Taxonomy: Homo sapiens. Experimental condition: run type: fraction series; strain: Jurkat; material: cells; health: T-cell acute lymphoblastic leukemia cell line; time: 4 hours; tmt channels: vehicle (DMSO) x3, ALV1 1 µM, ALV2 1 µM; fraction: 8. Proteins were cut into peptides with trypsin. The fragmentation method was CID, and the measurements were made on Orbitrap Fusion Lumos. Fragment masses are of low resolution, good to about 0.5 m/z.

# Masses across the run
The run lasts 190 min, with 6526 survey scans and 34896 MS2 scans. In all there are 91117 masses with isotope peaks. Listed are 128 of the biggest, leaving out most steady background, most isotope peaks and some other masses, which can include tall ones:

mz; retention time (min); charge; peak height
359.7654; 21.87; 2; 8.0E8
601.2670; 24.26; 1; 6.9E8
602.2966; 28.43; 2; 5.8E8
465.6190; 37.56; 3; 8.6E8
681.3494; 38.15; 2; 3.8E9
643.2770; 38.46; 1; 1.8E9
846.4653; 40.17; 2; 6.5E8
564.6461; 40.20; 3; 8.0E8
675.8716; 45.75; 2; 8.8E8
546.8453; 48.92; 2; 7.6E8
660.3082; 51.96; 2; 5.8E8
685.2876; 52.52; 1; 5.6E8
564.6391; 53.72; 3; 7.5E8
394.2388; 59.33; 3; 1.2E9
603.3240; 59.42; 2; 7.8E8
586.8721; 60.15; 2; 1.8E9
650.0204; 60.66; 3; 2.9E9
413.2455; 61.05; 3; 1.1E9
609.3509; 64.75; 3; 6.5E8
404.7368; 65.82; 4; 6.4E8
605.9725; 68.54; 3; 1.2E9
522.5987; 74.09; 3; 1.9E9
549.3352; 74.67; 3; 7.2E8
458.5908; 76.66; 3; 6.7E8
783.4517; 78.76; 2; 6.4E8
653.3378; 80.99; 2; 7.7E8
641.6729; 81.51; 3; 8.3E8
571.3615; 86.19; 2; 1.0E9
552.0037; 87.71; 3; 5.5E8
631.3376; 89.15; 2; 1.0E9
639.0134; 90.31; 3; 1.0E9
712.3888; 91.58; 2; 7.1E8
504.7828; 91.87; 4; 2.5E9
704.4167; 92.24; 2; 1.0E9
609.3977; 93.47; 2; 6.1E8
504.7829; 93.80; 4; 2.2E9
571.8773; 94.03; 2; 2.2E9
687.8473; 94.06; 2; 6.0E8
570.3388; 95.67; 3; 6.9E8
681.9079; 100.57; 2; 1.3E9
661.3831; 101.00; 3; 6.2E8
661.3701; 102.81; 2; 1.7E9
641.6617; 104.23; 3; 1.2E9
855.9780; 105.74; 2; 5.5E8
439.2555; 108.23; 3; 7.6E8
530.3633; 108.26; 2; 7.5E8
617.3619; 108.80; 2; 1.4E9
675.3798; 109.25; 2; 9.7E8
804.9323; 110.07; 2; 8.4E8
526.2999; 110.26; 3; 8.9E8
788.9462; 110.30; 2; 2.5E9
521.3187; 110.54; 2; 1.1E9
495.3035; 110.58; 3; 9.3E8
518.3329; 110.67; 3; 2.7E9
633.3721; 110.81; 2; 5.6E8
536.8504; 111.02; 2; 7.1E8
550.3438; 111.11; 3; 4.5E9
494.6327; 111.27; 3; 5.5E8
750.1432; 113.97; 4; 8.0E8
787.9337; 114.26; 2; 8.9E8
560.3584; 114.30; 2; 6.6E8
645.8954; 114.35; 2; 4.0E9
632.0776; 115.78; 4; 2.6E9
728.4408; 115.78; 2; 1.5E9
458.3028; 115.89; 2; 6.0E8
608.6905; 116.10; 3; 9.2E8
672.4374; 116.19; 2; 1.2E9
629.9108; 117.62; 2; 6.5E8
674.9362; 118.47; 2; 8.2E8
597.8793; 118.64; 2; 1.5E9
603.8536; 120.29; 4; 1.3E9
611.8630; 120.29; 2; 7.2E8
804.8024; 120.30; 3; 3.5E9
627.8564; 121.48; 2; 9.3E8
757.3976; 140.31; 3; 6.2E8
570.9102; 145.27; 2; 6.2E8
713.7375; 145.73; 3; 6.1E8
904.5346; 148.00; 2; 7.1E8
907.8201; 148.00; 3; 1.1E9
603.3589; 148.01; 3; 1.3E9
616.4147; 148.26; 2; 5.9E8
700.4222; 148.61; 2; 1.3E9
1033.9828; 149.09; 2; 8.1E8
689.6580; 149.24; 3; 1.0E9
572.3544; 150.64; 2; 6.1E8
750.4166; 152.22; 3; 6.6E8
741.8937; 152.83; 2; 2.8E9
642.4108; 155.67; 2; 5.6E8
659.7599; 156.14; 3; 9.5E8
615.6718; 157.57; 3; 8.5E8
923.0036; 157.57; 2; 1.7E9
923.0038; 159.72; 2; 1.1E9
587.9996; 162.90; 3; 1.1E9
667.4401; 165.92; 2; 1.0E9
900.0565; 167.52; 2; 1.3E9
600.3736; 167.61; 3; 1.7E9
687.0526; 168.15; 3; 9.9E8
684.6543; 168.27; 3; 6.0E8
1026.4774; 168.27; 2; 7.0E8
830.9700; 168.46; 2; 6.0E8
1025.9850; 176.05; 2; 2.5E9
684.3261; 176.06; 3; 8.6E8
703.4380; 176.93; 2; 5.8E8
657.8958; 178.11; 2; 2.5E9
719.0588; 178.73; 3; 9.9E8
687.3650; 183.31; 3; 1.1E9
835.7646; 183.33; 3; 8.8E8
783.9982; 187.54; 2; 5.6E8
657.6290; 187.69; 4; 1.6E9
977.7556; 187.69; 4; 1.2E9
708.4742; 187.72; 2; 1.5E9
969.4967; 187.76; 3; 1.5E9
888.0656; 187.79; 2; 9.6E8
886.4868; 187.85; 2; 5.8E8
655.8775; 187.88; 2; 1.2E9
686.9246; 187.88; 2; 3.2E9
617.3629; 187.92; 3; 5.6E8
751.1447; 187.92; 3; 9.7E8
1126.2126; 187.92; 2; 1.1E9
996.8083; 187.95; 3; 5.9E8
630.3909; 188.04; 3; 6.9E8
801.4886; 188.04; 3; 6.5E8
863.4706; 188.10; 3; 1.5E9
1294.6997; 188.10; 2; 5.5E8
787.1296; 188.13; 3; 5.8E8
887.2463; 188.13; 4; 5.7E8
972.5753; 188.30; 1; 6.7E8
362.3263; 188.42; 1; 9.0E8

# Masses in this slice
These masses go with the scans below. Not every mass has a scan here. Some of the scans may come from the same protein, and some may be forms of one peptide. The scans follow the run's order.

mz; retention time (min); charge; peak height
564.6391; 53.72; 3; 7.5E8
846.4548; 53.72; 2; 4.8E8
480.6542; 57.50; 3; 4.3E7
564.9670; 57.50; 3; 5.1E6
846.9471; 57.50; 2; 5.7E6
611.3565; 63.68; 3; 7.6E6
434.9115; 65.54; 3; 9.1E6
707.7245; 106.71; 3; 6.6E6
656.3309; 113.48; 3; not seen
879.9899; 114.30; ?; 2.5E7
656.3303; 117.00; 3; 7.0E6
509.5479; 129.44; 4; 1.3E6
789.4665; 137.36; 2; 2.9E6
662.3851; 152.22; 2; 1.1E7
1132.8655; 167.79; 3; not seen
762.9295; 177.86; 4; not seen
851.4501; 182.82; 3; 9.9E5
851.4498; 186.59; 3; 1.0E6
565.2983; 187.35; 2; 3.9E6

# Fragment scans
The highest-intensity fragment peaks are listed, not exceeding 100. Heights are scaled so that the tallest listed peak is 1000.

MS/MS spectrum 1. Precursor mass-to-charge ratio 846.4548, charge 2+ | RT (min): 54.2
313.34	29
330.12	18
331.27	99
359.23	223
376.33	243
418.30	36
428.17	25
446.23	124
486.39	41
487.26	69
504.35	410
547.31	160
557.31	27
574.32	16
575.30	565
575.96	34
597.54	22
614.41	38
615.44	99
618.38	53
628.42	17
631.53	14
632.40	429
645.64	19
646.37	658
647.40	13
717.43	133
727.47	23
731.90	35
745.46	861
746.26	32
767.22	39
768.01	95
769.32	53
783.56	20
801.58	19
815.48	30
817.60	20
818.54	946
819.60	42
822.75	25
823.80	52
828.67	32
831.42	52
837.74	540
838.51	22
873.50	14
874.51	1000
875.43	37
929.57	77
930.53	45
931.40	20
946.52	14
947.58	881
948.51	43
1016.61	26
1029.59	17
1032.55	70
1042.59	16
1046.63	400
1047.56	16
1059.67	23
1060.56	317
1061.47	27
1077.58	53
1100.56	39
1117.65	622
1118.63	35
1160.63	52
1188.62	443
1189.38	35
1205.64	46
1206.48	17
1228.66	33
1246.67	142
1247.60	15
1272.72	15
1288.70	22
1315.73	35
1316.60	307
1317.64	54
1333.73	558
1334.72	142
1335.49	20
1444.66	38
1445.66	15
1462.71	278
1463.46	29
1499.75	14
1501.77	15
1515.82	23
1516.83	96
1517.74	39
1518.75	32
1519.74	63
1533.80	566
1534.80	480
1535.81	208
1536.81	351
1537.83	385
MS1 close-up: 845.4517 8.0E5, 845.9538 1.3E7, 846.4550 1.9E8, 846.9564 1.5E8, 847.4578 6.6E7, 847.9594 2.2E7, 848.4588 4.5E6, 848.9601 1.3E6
Match: [TMT6plex]-ESEAVEWQQK[TMT6plex] (high)
Protein: Moesin (MSN, P26038)
Peak identities:
mz,ion
376.33,y1
504.35,y2
632.40,y3
818.54,y4
947.58,y5
1046.63,y6
1117.65,y7
1246.67,y8
1333.73,y9
359.23,b1
446.23,b2
575.30,b3
646.37,b4
745.46,b5
874.51,b6
1060.56,b7
1188.62,b8
1316.60,b9
486.39,y2-H2O
487.26,y2-NH3
614.41,y3-H2O
615.44,y3-NH3
929.57,y5-H2O
1100.56,y7-NH3
1228.66,y8-H2O
1315.73,y9-H2O
557.31,b3-H2O
727.47,b5-H2O
1042.59,b7-H2O
331.27,a1
418.30,a2
547.31,a3
618.38,a4
717.43,a5
1032.55,a7
1160.63,a8
1288.70,a9
837.74,prec-H2O 2+
647.40,b4 13C
746.26,b5 13C
819.60,y4 13C
875.43,b6 13C
948.51,y5 13C
1047.56,y6 13C
1061.47,b7 13C
1118.63,y7 13C
1247.60,y8 13C
1317.64,b9 13C
1334.72,y9 13C

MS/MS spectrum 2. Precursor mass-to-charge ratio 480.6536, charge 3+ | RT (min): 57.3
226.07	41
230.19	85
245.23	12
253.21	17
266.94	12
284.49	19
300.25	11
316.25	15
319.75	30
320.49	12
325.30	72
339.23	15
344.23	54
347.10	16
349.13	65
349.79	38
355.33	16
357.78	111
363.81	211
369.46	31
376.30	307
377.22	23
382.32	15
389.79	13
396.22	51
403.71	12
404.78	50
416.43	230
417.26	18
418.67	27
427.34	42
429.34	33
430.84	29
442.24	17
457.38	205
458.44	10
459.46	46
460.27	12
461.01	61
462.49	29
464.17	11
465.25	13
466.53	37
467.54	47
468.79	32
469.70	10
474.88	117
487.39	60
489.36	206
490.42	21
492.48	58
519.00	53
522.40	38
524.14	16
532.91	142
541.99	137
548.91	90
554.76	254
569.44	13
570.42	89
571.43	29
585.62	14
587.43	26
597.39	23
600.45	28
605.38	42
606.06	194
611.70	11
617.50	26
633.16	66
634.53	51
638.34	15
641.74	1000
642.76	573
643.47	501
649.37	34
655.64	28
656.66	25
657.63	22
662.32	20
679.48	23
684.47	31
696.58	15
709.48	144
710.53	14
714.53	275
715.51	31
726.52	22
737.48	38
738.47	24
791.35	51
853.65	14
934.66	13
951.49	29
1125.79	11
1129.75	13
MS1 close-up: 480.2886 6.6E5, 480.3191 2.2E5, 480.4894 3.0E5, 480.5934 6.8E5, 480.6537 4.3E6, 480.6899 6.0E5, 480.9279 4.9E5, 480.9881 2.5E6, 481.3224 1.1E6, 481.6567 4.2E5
Match: [TMT6plex]-NIIRPQLK[TMT6plex] (high)
Protein: Exosome complex component 10 (EXOSC10, Q01780)
Peak identities:
mz,ion
376.30,y1
489.36,y2
617.50,y3
714.53,y4
357.78,y4 2+
492.48,y6 2+
548.91,y7 2+
344.23,b1
457.38,b2
570.42,b3
726.52,b4
363.81,b4 2+
532.91,b7 2+
600.45,y3-NH3
709.48,b4-NH3
429.34,a2
474.88,prec-H2O 3+
377.22,y1 13C
458.44,b2 13C
490.42,y2 13C
571.43,b3 13C
710.53,b4-NH3 13C
715.51,y4 13C

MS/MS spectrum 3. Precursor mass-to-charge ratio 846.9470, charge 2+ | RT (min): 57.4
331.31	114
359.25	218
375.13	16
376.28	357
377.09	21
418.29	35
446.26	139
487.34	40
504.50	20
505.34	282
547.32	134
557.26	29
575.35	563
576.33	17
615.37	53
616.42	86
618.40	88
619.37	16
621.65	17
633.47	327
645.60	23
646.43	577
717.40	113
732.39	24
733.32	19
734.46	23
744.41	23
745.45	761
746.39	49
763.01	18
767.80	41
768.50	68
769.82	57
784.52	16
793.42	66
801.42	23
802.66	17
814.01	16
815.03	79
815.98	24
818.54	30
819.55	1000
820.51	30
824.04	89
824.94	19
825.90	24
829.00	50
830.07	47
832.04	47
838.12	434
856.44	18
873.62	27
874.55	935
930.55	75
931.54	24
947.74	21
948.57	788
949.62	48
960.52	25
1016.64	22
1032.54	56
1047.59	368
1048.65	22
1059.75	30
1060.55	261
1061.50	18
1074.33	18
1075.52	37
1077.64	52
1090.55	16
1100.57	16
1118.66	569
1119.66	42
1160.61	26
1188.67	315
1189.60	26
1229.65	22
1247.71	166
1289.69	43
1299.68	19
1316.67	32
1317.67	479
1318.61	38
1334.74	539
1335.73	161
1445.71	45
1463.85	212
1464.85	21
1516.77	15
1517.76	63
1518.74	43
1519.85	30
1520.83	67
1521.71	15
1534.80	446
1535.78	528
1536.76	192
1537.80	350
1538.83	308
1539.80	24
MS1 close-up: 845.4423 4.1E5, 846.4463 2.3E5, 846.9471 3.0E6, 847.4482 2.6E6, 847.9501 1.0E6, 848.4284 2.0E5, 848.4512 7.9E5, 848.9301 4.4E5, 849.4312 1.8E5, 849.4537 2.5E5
Against scan 1, the neutral mass is about 0.98 Da heavier. Recurring here: scan 1's b2, b3, b4, b5, b6, b7, b8 and y1.
Match: [TMT6plex]-ESEAVEWQQ[Deamidated]K[TMT6plex] (high)
Protein: Moesin (MSN, P26038)
Peak identities:
mz,ion
376.28,y1
505.34,y2
633.47,y3
819.55,y4
948.57,y5
1047.59,y6
1118.66,y7
1247.71,y8
1334.74,y9
359.25,b1
446.26,b2
575.35,b3
646.43,b4
745.45,b5
874.55,b6
1060.55,b7
1188.67,b8
1317.67,b9
487.34,y2-H2O
616.42,y3-NH3
801.42,y4-H2O
930.55,y5-H2O
1229.65,y8-H2O
1316.67,y9-H2O
557.26,b3-H2O
856.44,b6-H2O
1299.68,b9-H2O
331.31,a1
418.29,a2
547.32,a3
618.40,a4
717.40,a5
1032.54,a7
1160.61,a8
1289.69,a9
838.12,prec-H2O 2+
377.09,y1 13C
576.33,b3 13C
746.39,b5 13C
820.51,y4 13C
949.62,y5 13C
1048.65,y6 13C
1061.50,b7 13C
1119.66,y7 13C
1189.60,b8 13C
1318.61,b9 13C
1335.73,y9 13C

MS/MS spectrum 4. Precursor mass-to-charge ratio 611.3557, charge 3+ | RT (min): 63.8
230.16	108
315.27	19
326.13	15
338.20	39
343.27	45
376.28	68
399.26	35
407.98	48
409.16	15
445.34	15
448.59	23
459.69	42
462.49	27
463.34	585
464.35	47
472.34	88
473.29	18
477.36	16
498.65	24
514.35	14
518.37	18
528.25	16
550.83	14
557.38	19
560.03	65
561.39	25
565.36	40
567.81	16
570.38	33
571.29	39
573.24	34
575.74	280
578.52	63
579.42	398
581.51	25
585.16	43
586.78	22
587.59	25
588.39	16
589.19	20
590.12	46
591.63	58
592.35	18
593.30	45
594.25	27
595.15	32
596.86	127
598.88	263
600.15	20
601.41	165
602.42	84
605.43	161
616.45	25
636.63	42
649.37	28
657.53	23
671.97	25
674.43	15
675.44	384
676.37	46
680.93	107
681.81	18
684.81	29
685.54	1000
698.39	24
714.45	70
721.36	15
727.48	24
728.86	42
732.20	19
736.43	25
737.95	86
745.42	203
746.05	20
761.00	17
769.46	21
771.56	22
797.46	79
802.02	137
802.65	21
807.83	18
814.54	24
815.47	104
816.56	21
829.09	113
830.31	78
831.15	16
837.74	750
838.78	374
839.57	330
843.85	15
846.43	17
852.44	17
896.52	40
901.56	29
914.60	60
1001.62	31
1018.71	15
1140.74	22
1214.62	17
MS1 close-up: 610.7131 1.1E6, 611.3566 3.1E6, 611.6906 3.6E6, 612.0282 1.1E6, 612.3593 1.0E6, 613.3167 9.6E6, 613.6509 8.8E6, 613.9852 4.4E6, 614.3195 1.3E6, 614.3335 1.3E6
Match: [TMT6plex]-LEEITVSRPDSK[TMT6plex] (high)
Protein: Microtubule-actin cross-linking factor 1, isoforms 1/2/3/4/5 (MACF1, Q9UPN3)
Peak identities:
mz,ion
376.28,y1
463.34,y2
675.44,y4
338.20,y4 2+
560.03,y8 2+
616.45,y9 2+
680.93,y10 2+
745.42,y11 2+
343.27,b1
472.34,b2
601.41,b3
714.45,b4
815.47,b5
914.60,b6
1001.62,b7
579.42,b8 2+
685.54,b10 2+
814.54,y5-NH3
901.56,y6-NH3
797.46,b5-H2O
896.52,b6-H2O
605.43,prec-H2O 3+
464.35,y2 13C
473.29,b2 13C
602.42,b3 13C
816.56,b5 13C

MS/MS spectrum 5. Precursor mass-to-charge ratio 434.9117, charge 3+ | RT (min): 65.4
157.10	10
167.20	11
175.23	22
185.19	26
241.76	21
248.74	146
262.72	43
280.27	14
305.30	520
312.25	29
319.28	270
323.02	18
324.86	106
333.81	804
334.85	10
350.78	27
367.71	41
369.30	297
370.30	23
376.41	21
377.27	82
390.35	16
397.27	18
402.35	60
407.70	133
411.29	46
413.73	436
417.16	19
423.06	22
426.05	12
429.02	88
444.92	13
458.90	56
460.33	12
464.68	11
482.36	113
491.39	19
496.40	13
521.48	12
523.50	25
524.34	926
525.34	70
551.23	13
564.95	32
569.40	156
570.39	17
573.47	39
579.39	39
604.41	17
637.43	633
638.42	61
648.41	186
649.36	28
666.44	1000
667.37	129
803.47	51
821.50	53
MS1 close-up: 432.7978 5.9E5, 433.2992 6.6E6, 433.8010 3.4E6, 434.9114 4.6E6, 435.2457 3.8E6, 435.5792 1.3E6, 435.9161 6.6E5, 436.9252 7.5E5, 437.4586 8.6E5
Match: [TMT6plex]-M[Oxidation]FLPSLGHR (high)
Protein: Exosome complex component 10 (EXOSC10, Q01780)
Peak identities:
mz,ion
175.23,y1
312.25,y2
369.30,y3
482.36,y4
241.76,y4 2+
569.40,y5
666.44,y6
333.81,y6 2+
377.27,b1
524.34,b2
637.43,b3
319.28,b3 2+
367.71,b4 2+
821.50,b5
411.29,b5 2+
564.95,b8 2+
648.41,y6-H2O
324.86,y6-H2O 2+
803.47,b5-H2O
402.35,b5-H2O 2+
458.90,b6-H2O 2+
429.02,prec-H2O 3+
370.30,y3 13C
525.34,b2 13C
570.39,y5 13C
638.42,b3 13C
667.37,y6 13C

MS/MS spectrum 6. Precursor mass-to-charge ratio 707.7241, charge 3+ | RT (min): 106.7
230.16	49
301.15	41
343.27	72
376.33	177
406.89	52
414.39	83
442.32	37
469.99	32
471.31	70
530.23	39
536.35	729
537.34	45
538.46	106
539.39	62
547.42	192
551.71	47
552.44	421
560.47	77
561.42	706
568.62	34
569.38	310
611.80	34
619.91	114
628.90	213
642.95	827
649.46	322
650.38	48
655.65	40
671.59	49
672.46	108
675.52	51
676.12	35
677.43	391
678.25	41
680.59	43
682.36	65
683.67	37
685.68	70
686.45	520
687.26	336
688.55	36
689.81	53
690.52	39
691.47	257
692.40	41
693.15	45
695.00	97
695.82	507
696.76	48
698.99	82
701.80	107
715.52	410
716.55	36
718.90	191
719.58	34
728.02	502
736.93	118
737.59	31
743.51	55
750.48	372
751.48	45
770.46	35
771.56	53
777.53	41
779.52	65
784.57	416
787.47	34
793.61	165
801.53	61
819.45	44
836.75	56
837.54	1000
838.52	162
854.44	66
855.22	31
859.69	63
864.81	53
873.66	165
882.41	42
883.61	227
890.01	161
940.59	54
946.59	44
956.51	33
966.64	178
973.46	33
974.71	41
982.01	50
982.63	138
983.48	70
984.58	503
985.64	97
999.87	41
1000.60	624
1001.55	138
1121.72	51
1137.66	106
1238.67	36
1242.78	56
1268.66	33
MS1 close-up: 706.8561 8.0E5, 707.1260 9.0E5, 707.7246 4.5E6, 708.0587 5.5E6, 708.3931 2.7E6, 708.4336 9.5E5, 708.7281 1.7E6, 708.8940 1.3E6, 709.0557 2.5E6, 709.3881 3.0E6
Match: [TMT6plex]-LAGPFPATHYSTLC[Carbamidomethyl]K[TMT6plex] (high)
Protein: Serine/threonine-protein kinase N1 (PKN1, Q16512)
Peak identities:
mz,ion
376.33,y1
536.35,y2
649.46,y3
750.48,y4
837.54,y5
1000.60,y6
1137.66,y7
569.38,y7 2+
1238.67,y8
619.91,y8 2+
777.53,y11 2+
890.01,y14 2+
343.27,b1
414.39,b2
471.31,b3
715.52,b5
883.61,b7
442.32,b7 2+
984.58,b8
1121.72,b9
561.42,b9 2+
642.95,b10 2+
686.45,b11 2+
736.93,b12 2+
793.61,b13 2+
873.66,b14 2+
982.63,y6-H2O
695.00,y10-H2O 2+
966.64,b8-H2O
552.44,b9-H2O 2+
677.43,b11-H2O 2+
728.02,b12-H2O 2+
784.57,b13-H2O 2+ or a6
701.80,prec-H2O 3+
537.34,y2 13C
650.38,y3 13C
716.55,b5 13C
751.48,y4 13C
838.52,y5 13C
983.48,y6-H2O 13C
985.64,b8 13C
1001.55,y6 13C

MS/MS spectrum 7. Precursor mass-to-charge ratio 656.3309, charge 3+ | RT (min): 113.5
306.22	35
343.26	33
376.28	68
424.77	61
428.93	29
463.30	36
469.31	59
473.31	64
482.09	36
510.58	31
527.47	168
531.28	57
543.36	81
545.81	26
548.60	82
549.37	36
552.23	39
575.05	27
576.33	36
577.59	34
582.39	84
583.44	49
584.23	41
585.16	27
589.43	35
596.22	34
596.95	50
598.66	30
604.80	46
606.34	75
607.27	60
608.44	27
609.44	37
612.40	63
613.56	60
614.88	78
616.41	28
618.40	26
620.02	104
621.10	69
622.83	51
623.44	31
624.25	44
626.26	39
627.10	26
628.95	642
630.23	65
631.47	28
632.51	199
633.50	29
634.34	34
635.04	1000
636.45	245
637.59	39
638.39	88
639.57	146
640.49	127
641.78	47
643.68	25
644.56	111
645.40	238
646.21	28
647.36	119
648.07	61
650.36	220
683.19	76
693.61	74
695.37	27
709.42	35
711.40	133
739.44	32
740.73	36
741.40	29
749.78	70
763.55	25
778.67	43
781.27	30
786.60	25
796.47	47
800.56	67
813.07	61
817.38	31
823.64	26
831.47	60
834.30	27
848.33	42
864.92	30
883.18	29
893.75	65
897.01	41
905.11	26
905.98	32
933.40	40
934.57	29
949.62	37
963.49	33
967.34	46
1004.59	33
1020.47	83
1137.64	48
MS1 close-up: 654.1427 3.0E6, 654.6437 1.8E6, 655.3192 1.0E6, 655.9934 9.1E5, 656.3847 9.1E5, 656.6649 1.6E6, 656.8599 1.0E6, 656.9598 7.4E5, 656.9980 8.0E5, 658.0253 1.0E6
Match: [TMT6plex]-ILALC[Carbamidomethyl]M[Oxidation]GN[Deamidated]HELYMR (high)
Protein: Moesin (MSN, P26038) (or a close relative)
Peak identities:
mz,ion
306.22,y2
469.31,y3
582.39,y4
711.40,y5
963.49,y7
1020.47,y8
343.26,b1
527.47,b3
800.56,b5
1004.59,b7
628.95,b9 2+
620.02,b9-H2O 2+
650.36,prec-H2O 3+

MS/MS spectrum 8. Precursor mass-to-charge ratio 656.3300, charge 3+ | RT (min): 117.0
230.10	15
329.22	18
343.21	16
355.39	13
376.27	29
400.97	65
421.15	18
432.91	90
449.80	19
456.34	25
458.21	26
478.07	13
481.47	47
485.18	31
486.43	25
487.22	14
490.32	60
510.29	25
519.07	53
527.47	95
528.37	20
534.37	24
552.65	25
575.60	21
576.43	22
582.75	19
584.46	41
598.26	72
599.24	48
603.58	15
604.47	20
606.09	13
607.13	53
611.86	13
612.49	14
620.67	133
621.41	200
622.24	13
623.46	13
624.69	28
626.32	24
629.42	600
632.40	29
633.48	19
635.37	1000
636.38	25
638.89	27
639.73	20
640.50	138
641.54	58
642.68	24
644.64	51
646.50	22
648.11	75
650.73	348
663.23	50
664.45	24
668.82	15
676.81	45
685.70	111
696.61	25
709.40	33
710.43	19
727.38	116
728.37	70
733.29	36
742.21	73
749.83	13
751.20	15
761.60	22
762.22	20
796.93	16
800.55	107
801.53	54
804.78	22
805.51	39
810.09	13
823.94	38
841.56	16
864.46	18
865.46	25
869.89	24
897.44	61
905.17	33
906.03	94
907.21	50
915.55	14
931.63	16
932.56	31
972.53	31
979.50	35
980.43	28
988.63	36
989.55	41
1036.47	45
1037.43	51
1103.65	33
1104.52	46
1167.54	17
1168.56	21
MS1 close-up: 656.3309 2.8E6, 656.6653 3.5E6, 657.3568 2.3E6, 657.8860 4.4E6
Match: [TMT6plex]-ILALC[Carbamidomethyl]MGN[Deamidated]HELYM[Oxidation]R (high)
Protein: Moesin (MSN, P26038) (or a close relative)
Peak identities:
mz,ion
485.18,y3
598.26,y4
727.38,y5
432.91,y6 2+
979.50,y7
490.32,y7 2+
1036.47,y8
1167.54,y9
584.46,y9 2+
456.34,b2
527.47,b3
640.50,b4
800.55,b5
988.63,b7
1103.65,b8
620.67,b9 2+
685.70,b10 2+
709.40,y5-H2O
650.73,prec-H2O 3+
528.37,b3 13C
641.54,b4 13C
710.43,y5-H2O 13C
728.37,y5 13C
801.53,b5 13C

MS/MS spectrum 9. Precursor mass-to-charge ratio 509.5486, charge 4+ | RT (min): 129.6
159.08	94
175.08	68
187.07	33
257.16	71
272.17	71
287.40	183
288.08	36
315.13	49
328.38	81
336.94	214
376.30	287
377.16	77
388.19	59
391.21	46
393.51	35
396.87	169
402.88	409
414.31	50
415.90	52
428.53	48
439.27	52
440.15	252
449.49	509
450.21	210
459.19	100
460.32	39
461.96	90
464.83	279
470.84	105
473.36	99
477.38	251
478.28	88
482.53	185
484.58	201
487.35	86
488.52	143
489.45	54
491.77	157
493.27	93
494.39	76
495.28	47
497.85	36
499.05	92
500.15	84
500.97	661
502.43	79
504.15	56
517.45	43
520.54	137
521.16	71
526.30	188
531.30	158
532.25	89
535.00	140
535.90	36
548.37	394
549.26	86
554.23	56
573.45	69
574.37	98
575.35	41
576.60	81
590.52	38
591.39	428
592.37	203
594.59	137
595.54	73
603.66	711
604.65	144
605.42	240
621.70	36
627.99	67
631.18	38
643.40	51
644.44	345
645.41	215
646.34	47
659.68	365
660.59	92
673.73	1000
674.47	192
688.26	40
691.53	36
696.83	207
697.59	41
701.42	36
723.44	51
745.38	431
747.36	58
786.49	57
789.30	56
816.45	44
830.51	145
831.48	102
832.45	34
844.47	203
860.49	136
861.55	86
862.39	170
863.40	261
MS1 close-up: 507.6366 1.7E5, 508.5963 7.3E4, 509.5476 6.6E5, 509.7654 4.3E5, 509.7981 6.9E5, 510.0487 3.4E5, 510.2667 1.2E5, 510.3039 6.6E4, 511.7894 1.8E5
Match: [TMT6plex]-VMALWHQLHVNTK[TMT6plex] (high)
Protein: Microtubule-actin cross-linking factor 1, isoforms 1/2/3/4/5 (MACF1, Q9UPN3)
Peak identities:
mz,ion
376.30,y1
477.38,y2
591.39,y3
470.84,y6 2+
535.00,y7 2+
603.66,y8 2+
402.88,y8 3+
531.30,b3
644.44,b4
484.58,b6 2+
548.37,b7 2+
673.73,b9 2+
449.49,b9 3+
574.37,y3-NH3
830.51,b5 or b12 2+
159.08,W immonium
377.16,y1 13C
478.28,y2 13C
575.35,y3-NH3 13C
592.37,y3 13C

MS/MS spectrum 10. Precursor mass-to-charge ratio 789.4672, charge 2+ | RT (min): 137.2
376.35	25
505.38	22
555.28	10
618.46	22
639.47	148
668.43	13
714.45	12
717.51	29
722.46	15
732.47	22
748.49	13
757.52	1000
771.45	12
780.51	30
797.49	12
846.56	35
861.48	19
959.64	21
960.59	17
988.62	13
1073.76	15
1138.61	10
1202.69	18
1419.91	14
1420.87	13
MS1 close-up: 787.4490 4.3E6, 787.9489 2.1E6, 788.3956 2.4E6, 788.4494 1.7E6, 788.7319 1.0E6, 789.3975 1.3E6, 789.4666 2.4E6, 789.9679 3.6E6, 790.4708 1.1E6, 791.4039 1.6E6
Match: [TMT6plex]-EM[Oxidation]LIEVIEK[TMT6plex] (fairly high)
Protein: AP-3 complex subunit beta-1 (AP3B1, O00203)
Peak identities:
mz,ion
376.35,y1
505.38,y2
618.46,y3
717.51,y4
846.56,y5
959.64,y6
732.47,b4
861.48,b5
960.59,b6
1073.76,b7
714.45,b4-H2O
780.51,prec-H2O 2+

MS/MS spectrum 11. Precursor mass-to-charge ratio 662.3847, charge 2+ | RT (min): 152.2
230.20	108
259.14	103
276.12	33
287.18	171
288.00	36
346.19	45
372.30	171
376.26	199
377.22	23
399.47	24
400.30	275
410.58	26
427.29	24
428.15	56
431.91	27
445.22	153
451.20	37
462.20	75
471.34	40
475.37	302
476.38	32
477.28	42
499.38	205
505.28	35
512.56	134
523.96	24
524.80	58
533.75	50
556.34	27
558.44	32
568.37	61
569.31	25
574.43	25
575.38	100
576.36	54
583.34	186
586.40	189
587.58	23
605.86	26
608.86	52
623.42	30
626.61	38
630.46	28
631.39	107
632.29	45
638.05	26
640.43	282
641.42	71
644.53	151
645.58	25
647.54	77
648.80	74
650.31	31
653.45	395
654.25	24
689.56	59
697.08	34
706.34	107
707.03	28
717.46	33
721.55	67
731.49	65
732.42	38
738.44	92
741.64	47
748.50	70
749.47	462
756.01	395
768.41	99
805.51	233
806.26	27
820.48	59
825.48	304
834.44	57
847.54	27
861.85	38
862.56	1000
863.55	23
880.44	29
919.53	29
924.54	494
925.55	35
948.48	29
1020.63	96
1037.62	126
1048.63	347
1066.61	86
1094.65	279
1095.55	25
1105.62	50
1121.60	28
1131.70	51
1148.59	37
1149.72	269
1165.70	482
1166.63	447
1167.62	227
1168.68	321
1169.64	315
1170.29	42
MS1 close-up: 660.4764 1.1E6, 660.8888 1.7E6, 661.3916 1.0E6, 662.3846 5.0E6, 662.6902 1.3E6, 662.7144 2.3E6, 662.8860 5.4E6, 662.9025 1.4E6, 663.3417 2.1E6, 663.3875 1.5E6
Match: [TMT6plex]-GIVSYLWTR (high)
Protein: Dyslexia-associated protein KIAA0319-like protein (KIAA0319L, Q8IZA0)
Peak identities:
mz,ion
276.12,y2
462.20,y3
575.38,y4
738.44,y5
825.48,y6
924.54,y7
1037.62,y8
287.18,b1
400.30,b2
499.38,b3
586.40,b4
749.47,b5
862.56,b6
1048.63,b7
1149.72,b8
445.22,y3-NH3
568.37,b4-H2O
731.49,b5-H2O
1131.70,b8-H2O
372.30,a2
471.34,a3
259.14,a1 or y2-NH3
1020.63,y8-NH3 or a7
653.45,prec-H2O 2+
569.31,b4-H2O 13C
587.58,b4 13C
732.42,b5-H2O 13C
863.55,b6 13C
925.55,y7 13C

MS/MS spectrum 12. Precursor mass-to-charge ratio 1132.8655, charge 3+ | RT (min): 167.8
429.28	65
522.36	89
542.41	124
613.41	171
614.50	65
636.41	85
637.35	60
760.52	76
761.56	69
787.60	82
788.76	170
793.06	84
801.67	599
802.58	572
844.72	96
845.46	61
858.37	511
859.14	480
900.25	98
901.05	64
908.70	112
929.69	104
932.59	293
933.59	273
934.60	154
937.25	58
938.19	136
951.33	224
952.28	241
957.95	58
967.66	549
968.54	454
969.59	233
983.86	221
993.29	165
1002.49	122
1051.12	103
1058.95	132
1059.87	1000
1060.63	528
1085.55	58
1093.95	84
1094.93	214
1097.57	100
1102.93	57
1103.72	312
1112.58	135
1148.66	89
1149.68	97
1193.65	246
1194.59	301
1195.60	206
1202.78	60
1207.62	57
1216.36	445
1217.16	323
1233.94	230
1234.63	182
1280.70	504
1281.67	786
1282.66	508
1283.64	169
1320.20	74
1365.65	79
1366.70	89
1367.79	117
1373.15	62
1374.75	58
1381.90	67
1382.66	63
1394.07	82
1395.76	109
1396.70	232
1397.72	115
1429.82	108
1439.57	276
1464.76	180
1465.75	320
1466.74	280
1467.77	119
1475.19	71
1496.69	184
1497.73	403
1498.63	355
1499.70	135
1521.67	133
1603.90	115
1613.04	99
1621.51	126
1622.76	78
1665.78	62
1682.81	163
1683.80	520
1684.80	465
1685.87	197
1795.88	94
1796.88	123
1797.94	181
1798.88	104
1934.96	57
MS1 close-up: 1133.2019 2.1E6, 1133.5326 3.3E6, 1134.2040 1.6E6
Match: [TMT6plex]-QALAFGDSEGC[Carbamidomethyl]VHLWTDSPEPSFNPYSR (high)
Protein: PAN2-PAN3 deadenylation complex catalytic subunit PAN2 (PAN2, Q504Q3)
Peak identities:
mz,ion
522.36,y4
636.41,y5
967.66,y8
1193.65,y10
1280.70,y11
1395.76,y12
1496.69,y13
1682.81,y14
1795.88,y15
429.28,b2
542.41,b3
613.41,b4
760.52,b5
932.59,b7
1148.66,b9
1365.65,b11
1464.76,b12
801.67,b13 2+
858.37,b14 2+
951.33,b15 2+
1058.95,b17 2+
1102.93,b18 2+
1665.78,y14-NH3
957.95,y16-H2O 2+
1002.49,b8-NH3
614.50,b4 13C
1796.88,y15 13C

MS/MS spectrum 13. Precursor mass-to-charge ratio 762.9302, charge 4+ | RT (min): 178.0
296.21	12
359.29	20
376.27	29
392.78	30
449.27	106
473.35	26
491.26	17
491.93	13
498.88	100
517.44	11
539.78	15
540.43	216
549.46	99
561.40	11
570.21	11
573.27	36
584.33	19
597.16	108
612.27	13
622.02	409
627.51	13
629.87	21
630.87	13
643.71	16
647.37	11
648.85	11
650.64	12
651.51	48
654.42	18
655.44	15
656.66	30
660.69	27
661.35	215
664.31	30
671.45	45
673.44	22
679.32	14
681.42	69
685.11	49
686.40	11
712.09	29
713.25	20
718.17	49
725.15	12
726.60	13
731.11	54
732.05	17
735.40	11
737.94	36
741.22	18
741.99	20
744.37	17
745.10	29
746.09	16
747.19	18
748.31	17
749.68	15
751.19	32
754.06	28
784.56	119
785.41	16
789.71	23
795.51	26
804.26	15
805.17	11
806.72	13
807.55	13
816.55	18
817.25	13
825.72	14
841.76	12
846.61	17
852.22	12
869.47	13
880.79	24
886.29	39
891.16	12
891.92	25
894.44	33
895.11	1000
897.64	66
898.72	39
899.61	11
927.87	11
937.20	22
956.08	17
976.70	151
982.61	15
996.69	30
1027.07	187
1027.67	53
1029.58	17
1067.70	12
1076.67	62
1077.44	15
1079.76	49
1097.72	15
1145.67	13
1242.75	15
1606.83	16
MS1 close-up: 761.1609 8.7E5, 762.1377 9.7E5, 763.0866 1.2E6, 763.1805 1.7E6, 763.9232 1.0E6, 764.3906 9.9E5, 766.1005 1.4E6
Match: [TMT6plex]-EALAGLLVTYPNSQEAENWK[TMT6plex]K[TMT6plex] (high)
Protein: Microtubule-actin cross-linking factor 1, isoforms 1/2/3/4/5 (MACF1, Q9UPN3)
Peak identities:
mz,ion
376.27,y1
789.71,y9 2+
895.11,y11 2+
597.16,y11 3+
976.70,y12 2+
651.51,y12 3+
1027.07,y13 2+
1076.67,y14 2+
718.17,y14 3+
671.45,b5
784.56,b6
897.64,b7
449.27,b7 2+
996.69,b8
498.88,b8 2+
549.46,b9 2+
1079.76,b9-H2O
540.43,b9-H2O 2+
622.02,b10-H2O 2+
785.41,b6 13C
898.72,b7 13C

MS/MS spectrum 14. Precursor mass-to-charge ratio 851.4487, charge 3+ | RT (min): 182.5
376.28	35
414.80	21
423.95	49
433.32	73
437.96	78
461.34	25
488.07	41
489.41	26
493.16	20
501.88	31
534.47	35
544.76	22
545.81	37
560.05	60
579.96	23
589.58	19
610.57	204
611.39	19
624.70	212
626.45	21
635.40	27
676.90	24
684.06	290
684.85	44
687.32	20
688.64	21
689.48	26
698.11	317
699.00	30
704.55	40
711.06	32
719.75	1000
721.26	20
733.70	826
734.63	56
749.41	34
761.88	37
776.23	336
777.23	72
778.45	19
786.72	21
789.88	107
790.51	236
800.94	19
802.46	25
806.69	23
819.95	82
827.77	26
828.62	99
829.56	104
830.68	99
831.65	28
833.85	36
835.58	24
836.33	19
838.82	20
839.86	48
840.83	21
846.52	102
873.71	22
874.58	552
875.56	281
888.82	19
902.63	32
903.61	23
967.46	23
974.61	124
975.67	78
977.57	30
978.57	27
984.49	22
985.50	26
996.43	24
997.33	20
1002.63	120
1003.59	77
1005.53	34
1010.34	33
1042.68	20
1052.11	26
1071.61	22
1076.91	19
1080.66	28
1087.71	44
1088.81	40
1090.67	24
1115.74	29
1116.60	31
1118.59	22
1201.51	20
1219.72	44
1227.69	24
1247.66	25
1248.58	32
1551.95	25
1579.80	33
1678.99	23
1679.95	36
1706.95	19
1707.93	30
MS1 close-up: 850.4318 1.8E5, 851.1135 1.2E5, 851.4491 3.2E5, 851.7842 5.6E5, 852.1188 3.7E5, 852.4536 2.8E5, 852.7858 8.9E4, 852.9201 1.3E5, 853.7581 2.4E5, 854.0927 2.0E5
Match: [TMT6plex]-VTT[Formyl]MDAELEFAIQPNTTGK[TMT6plex] (very low); else [TMT6plex]-VT[Formyl]TMDAELEFAIQPNTTGK[TMT6plex] (very low); else [TMT6plex]-VTTMDAELEFAIQPNT[Formyl]TGK[TMT6plex] (very low)
The peaks do not settle the modification site.
Protein: Moesin (MSN, P26038) (or a close relative), if the peptide is right
Peak identities for the first candidate:
mz,ion
376.28,y1
433.32,y2
534.47,y3
635.40,y4
749.41,y5
846.52,y6
974.61,y7
1087.71,y8
579.96,y9 2+
874.58,y14 2+
1005.53,b7
1118.59,b8
1247.66,b9
624.70,b9 2+
698.11,b10 2+
733.70,b11 2+
789.88,b12 2+
1706.95,b13
902.63,b14 2+
828.62,y6-H2O
829.56,y6-NH3
975.67,y7 13C

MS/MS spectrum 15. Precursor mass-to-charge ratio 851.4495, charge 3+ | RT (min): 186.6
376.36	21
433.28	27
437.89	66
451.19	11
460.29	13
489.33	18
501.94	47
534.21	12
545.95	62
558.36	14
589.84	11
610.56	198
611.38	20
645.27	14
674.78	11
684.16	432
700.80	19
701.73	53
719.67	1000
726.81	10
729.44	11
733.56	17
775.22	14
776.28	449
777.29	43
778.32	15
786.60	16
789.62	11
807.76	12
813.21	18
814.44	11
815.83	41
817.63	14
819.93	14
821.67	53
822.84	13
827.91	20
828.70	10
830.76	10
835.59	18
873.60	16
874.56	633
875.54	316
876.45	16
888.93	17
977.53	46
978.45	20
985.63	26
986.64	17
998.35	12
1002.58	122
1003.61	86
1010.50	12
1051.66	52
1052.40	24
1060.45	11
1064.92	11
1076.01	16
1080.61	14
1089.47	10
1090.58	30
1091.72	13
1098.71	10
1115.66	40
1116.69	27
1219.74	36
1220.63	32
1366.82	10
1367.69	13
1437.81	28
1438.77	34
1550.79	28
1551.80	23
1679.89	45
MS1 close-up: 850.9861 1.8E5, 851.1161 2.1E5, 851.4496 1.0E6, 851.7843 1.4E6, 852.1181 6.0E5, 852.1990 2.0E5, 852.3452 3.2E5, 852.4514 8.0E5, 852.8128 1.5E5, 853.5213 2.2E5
Match: [TMT6plex]-VTTMDAELEFAIQPNT[Formyl]TGK[TMT6plex] (medium); else [TMT6plex]-VTTMDAELEFAIQPNTT[Formyl]GK[TMT6plex] (very low)
The peaks do not settle the modification site.
Protein: Moesin (MSN, P26038) (or a close relative)
Peak identities for the first candidate:
mz,ion
376.36,y1
433.28,y2
874.56,y6
437.89,y6 2+
1002.58,y7
501.94,y7 2+
1115.66,y8
977.53,b7
1090.58,b8
545.95,b8 2+
1219.74,b9
610.56,b9 2+
684.16,b10 2+
1437.81,b11
719.67,b11 2+
1550.79,b12
776.28,b12 2+
985.63,y7-NH3
1051.66,b17-H2O 2+
875.54,y6 13C
978.45,b7 13C
986.64,y7-NH3 13C
1003.61,y7 13C
1091.72,b8 13C
1116.69,y8 13C
1220.63,b9 13C
1551.80,b12 13C

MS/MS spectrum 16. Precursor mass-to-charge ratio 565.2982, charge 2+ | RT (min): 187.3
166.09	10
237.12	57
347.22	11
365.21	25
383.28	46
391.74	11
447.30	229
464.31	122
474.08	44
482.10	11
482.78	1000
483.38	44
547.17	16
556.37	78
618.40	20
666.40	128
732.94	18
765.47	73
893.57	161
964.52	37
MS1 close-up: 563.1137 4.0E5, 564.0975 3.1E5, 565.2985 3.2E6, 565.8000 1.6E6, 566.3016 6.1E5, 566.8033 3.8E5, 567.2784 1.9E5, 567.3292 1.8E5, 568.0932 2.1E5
Match: [TMT6plex]-SFPGFQAF (high)
Protein: Exosome complex component 10 (EXOSC10, Q01780)
Peak identities:
mz,ion
166.09,y1
237.12,y2
365.21,y3
666.40,y6
464.31,b2
618.40,b4
765.47,b5
893.57,b6
964.52,b7
347.22,y3-H2O
447.30,b2-NH3
556.37,prec-H2O 2+

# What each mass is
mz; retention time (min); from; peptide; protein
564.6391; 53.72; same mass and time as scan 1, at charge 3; [TMT6plex]-ESEAVEWQQK[TMT6plex]; MSN
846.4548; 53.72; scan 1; [TMT6plex]-ESEAVEWQQK[TMT6plex]; MSN
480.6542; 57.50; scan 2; [TMT6plex]-NIIRPQLK[TMT6plex]; EXOSC10
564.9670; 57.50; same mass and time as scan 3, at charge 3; [TMT6plex]-ESEAVEWQQ[Deamidated]K[TMT6plex]; MSN
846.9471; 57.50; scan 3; [TMT6plex]-ESEAVEWQQ[Deamidated]K[TMT6plex]; MSN
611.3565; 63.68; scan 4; [TMT6plex]-LEEITVSRPDSK[TMT6plex]; MACF1
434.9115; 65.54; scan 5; [TMT6plex]-M[Oxidation]FLPSLGHR; EXOSC10
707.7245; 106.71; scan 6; [TMT6plex]-LAGPFPATHYSTLC[Carbamidomethyl]K[TMT6plex]; PKN1
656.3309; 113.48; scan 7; [TMT6plex]-ILALC[Carbamidomethyl]M[Oxidation]GN[Deamidated]HELYMR; MSN (or a close relative)
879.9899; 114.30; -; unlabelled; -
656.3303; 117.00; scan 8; [TMT6plex]-ILALC[Carbamidomethyl]MGN[Deamidated]HELYM[Oxidation]R; MSN (or a close relative)
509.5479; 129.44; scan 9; [TMT6plex]-VMALWHQLHVNTK[TMT6plex]; MACF1
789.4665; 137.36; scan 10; [TMT6plex]-EM[Oxidation]LIEVIEK[TMT6plex]; AP3B1
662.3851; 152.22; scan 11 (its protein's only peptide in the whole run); [TMT6plex]-GIVSYLWTR; KIAA0319L (rests on one peptide)
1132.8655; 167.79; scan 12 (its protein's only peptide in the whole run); [TMT6plex]-QALAFGDSEGC[Carbamidomethyl]VHLWTDSPEPSFNPYSR; PAN2 (rests on one peptide)
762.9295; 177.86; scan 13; [TMT6plex]-EALAGLLVTYPNSQEAENWK[TMT6plex]K[TMT6plex]; MACF1
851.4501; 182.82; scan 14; [TMT6plex]-VTT[Formyl]MDAELEFAIQPNTTGK[TMT6plex] (only a guess); MSN (or a close relative), if the peptide is right
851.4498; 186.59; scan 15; [TMT6plex]-VTTMDAELEFAIQPNT[Formyl]TGK[TMT6plex] (site uncertain); MSN (or a close relative)
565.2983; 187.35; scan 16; [TMT6plex]-SFPGFQAF; EXOSC10

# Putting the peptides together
- Scans 1, 3, 7, 8 and 15: 3 peptides of Moesin (MSN, P26038). These scans cover residues 9-27, 280-293 and 439-448 of its 577 residues. 2 of the peptides could also come from a close relative. Scan 14 may belong here too.
- Scans 2, 5 and 16: 3 peptides of Exosome complex component 10 (EXOSC10, Q01780). These scans cover residues 65-72, 179-186 and 694-702 of its 885 residues.
- Scans 4, 9 and 13: 3 peptides of Microtubule-actin cross-linking factor 1, isoforms 1/2/3/4/5 (MACF1, Q9UPN3). These scans cover residues 943-955, 3191-3202 and 4529-4549 of its 7388 residues.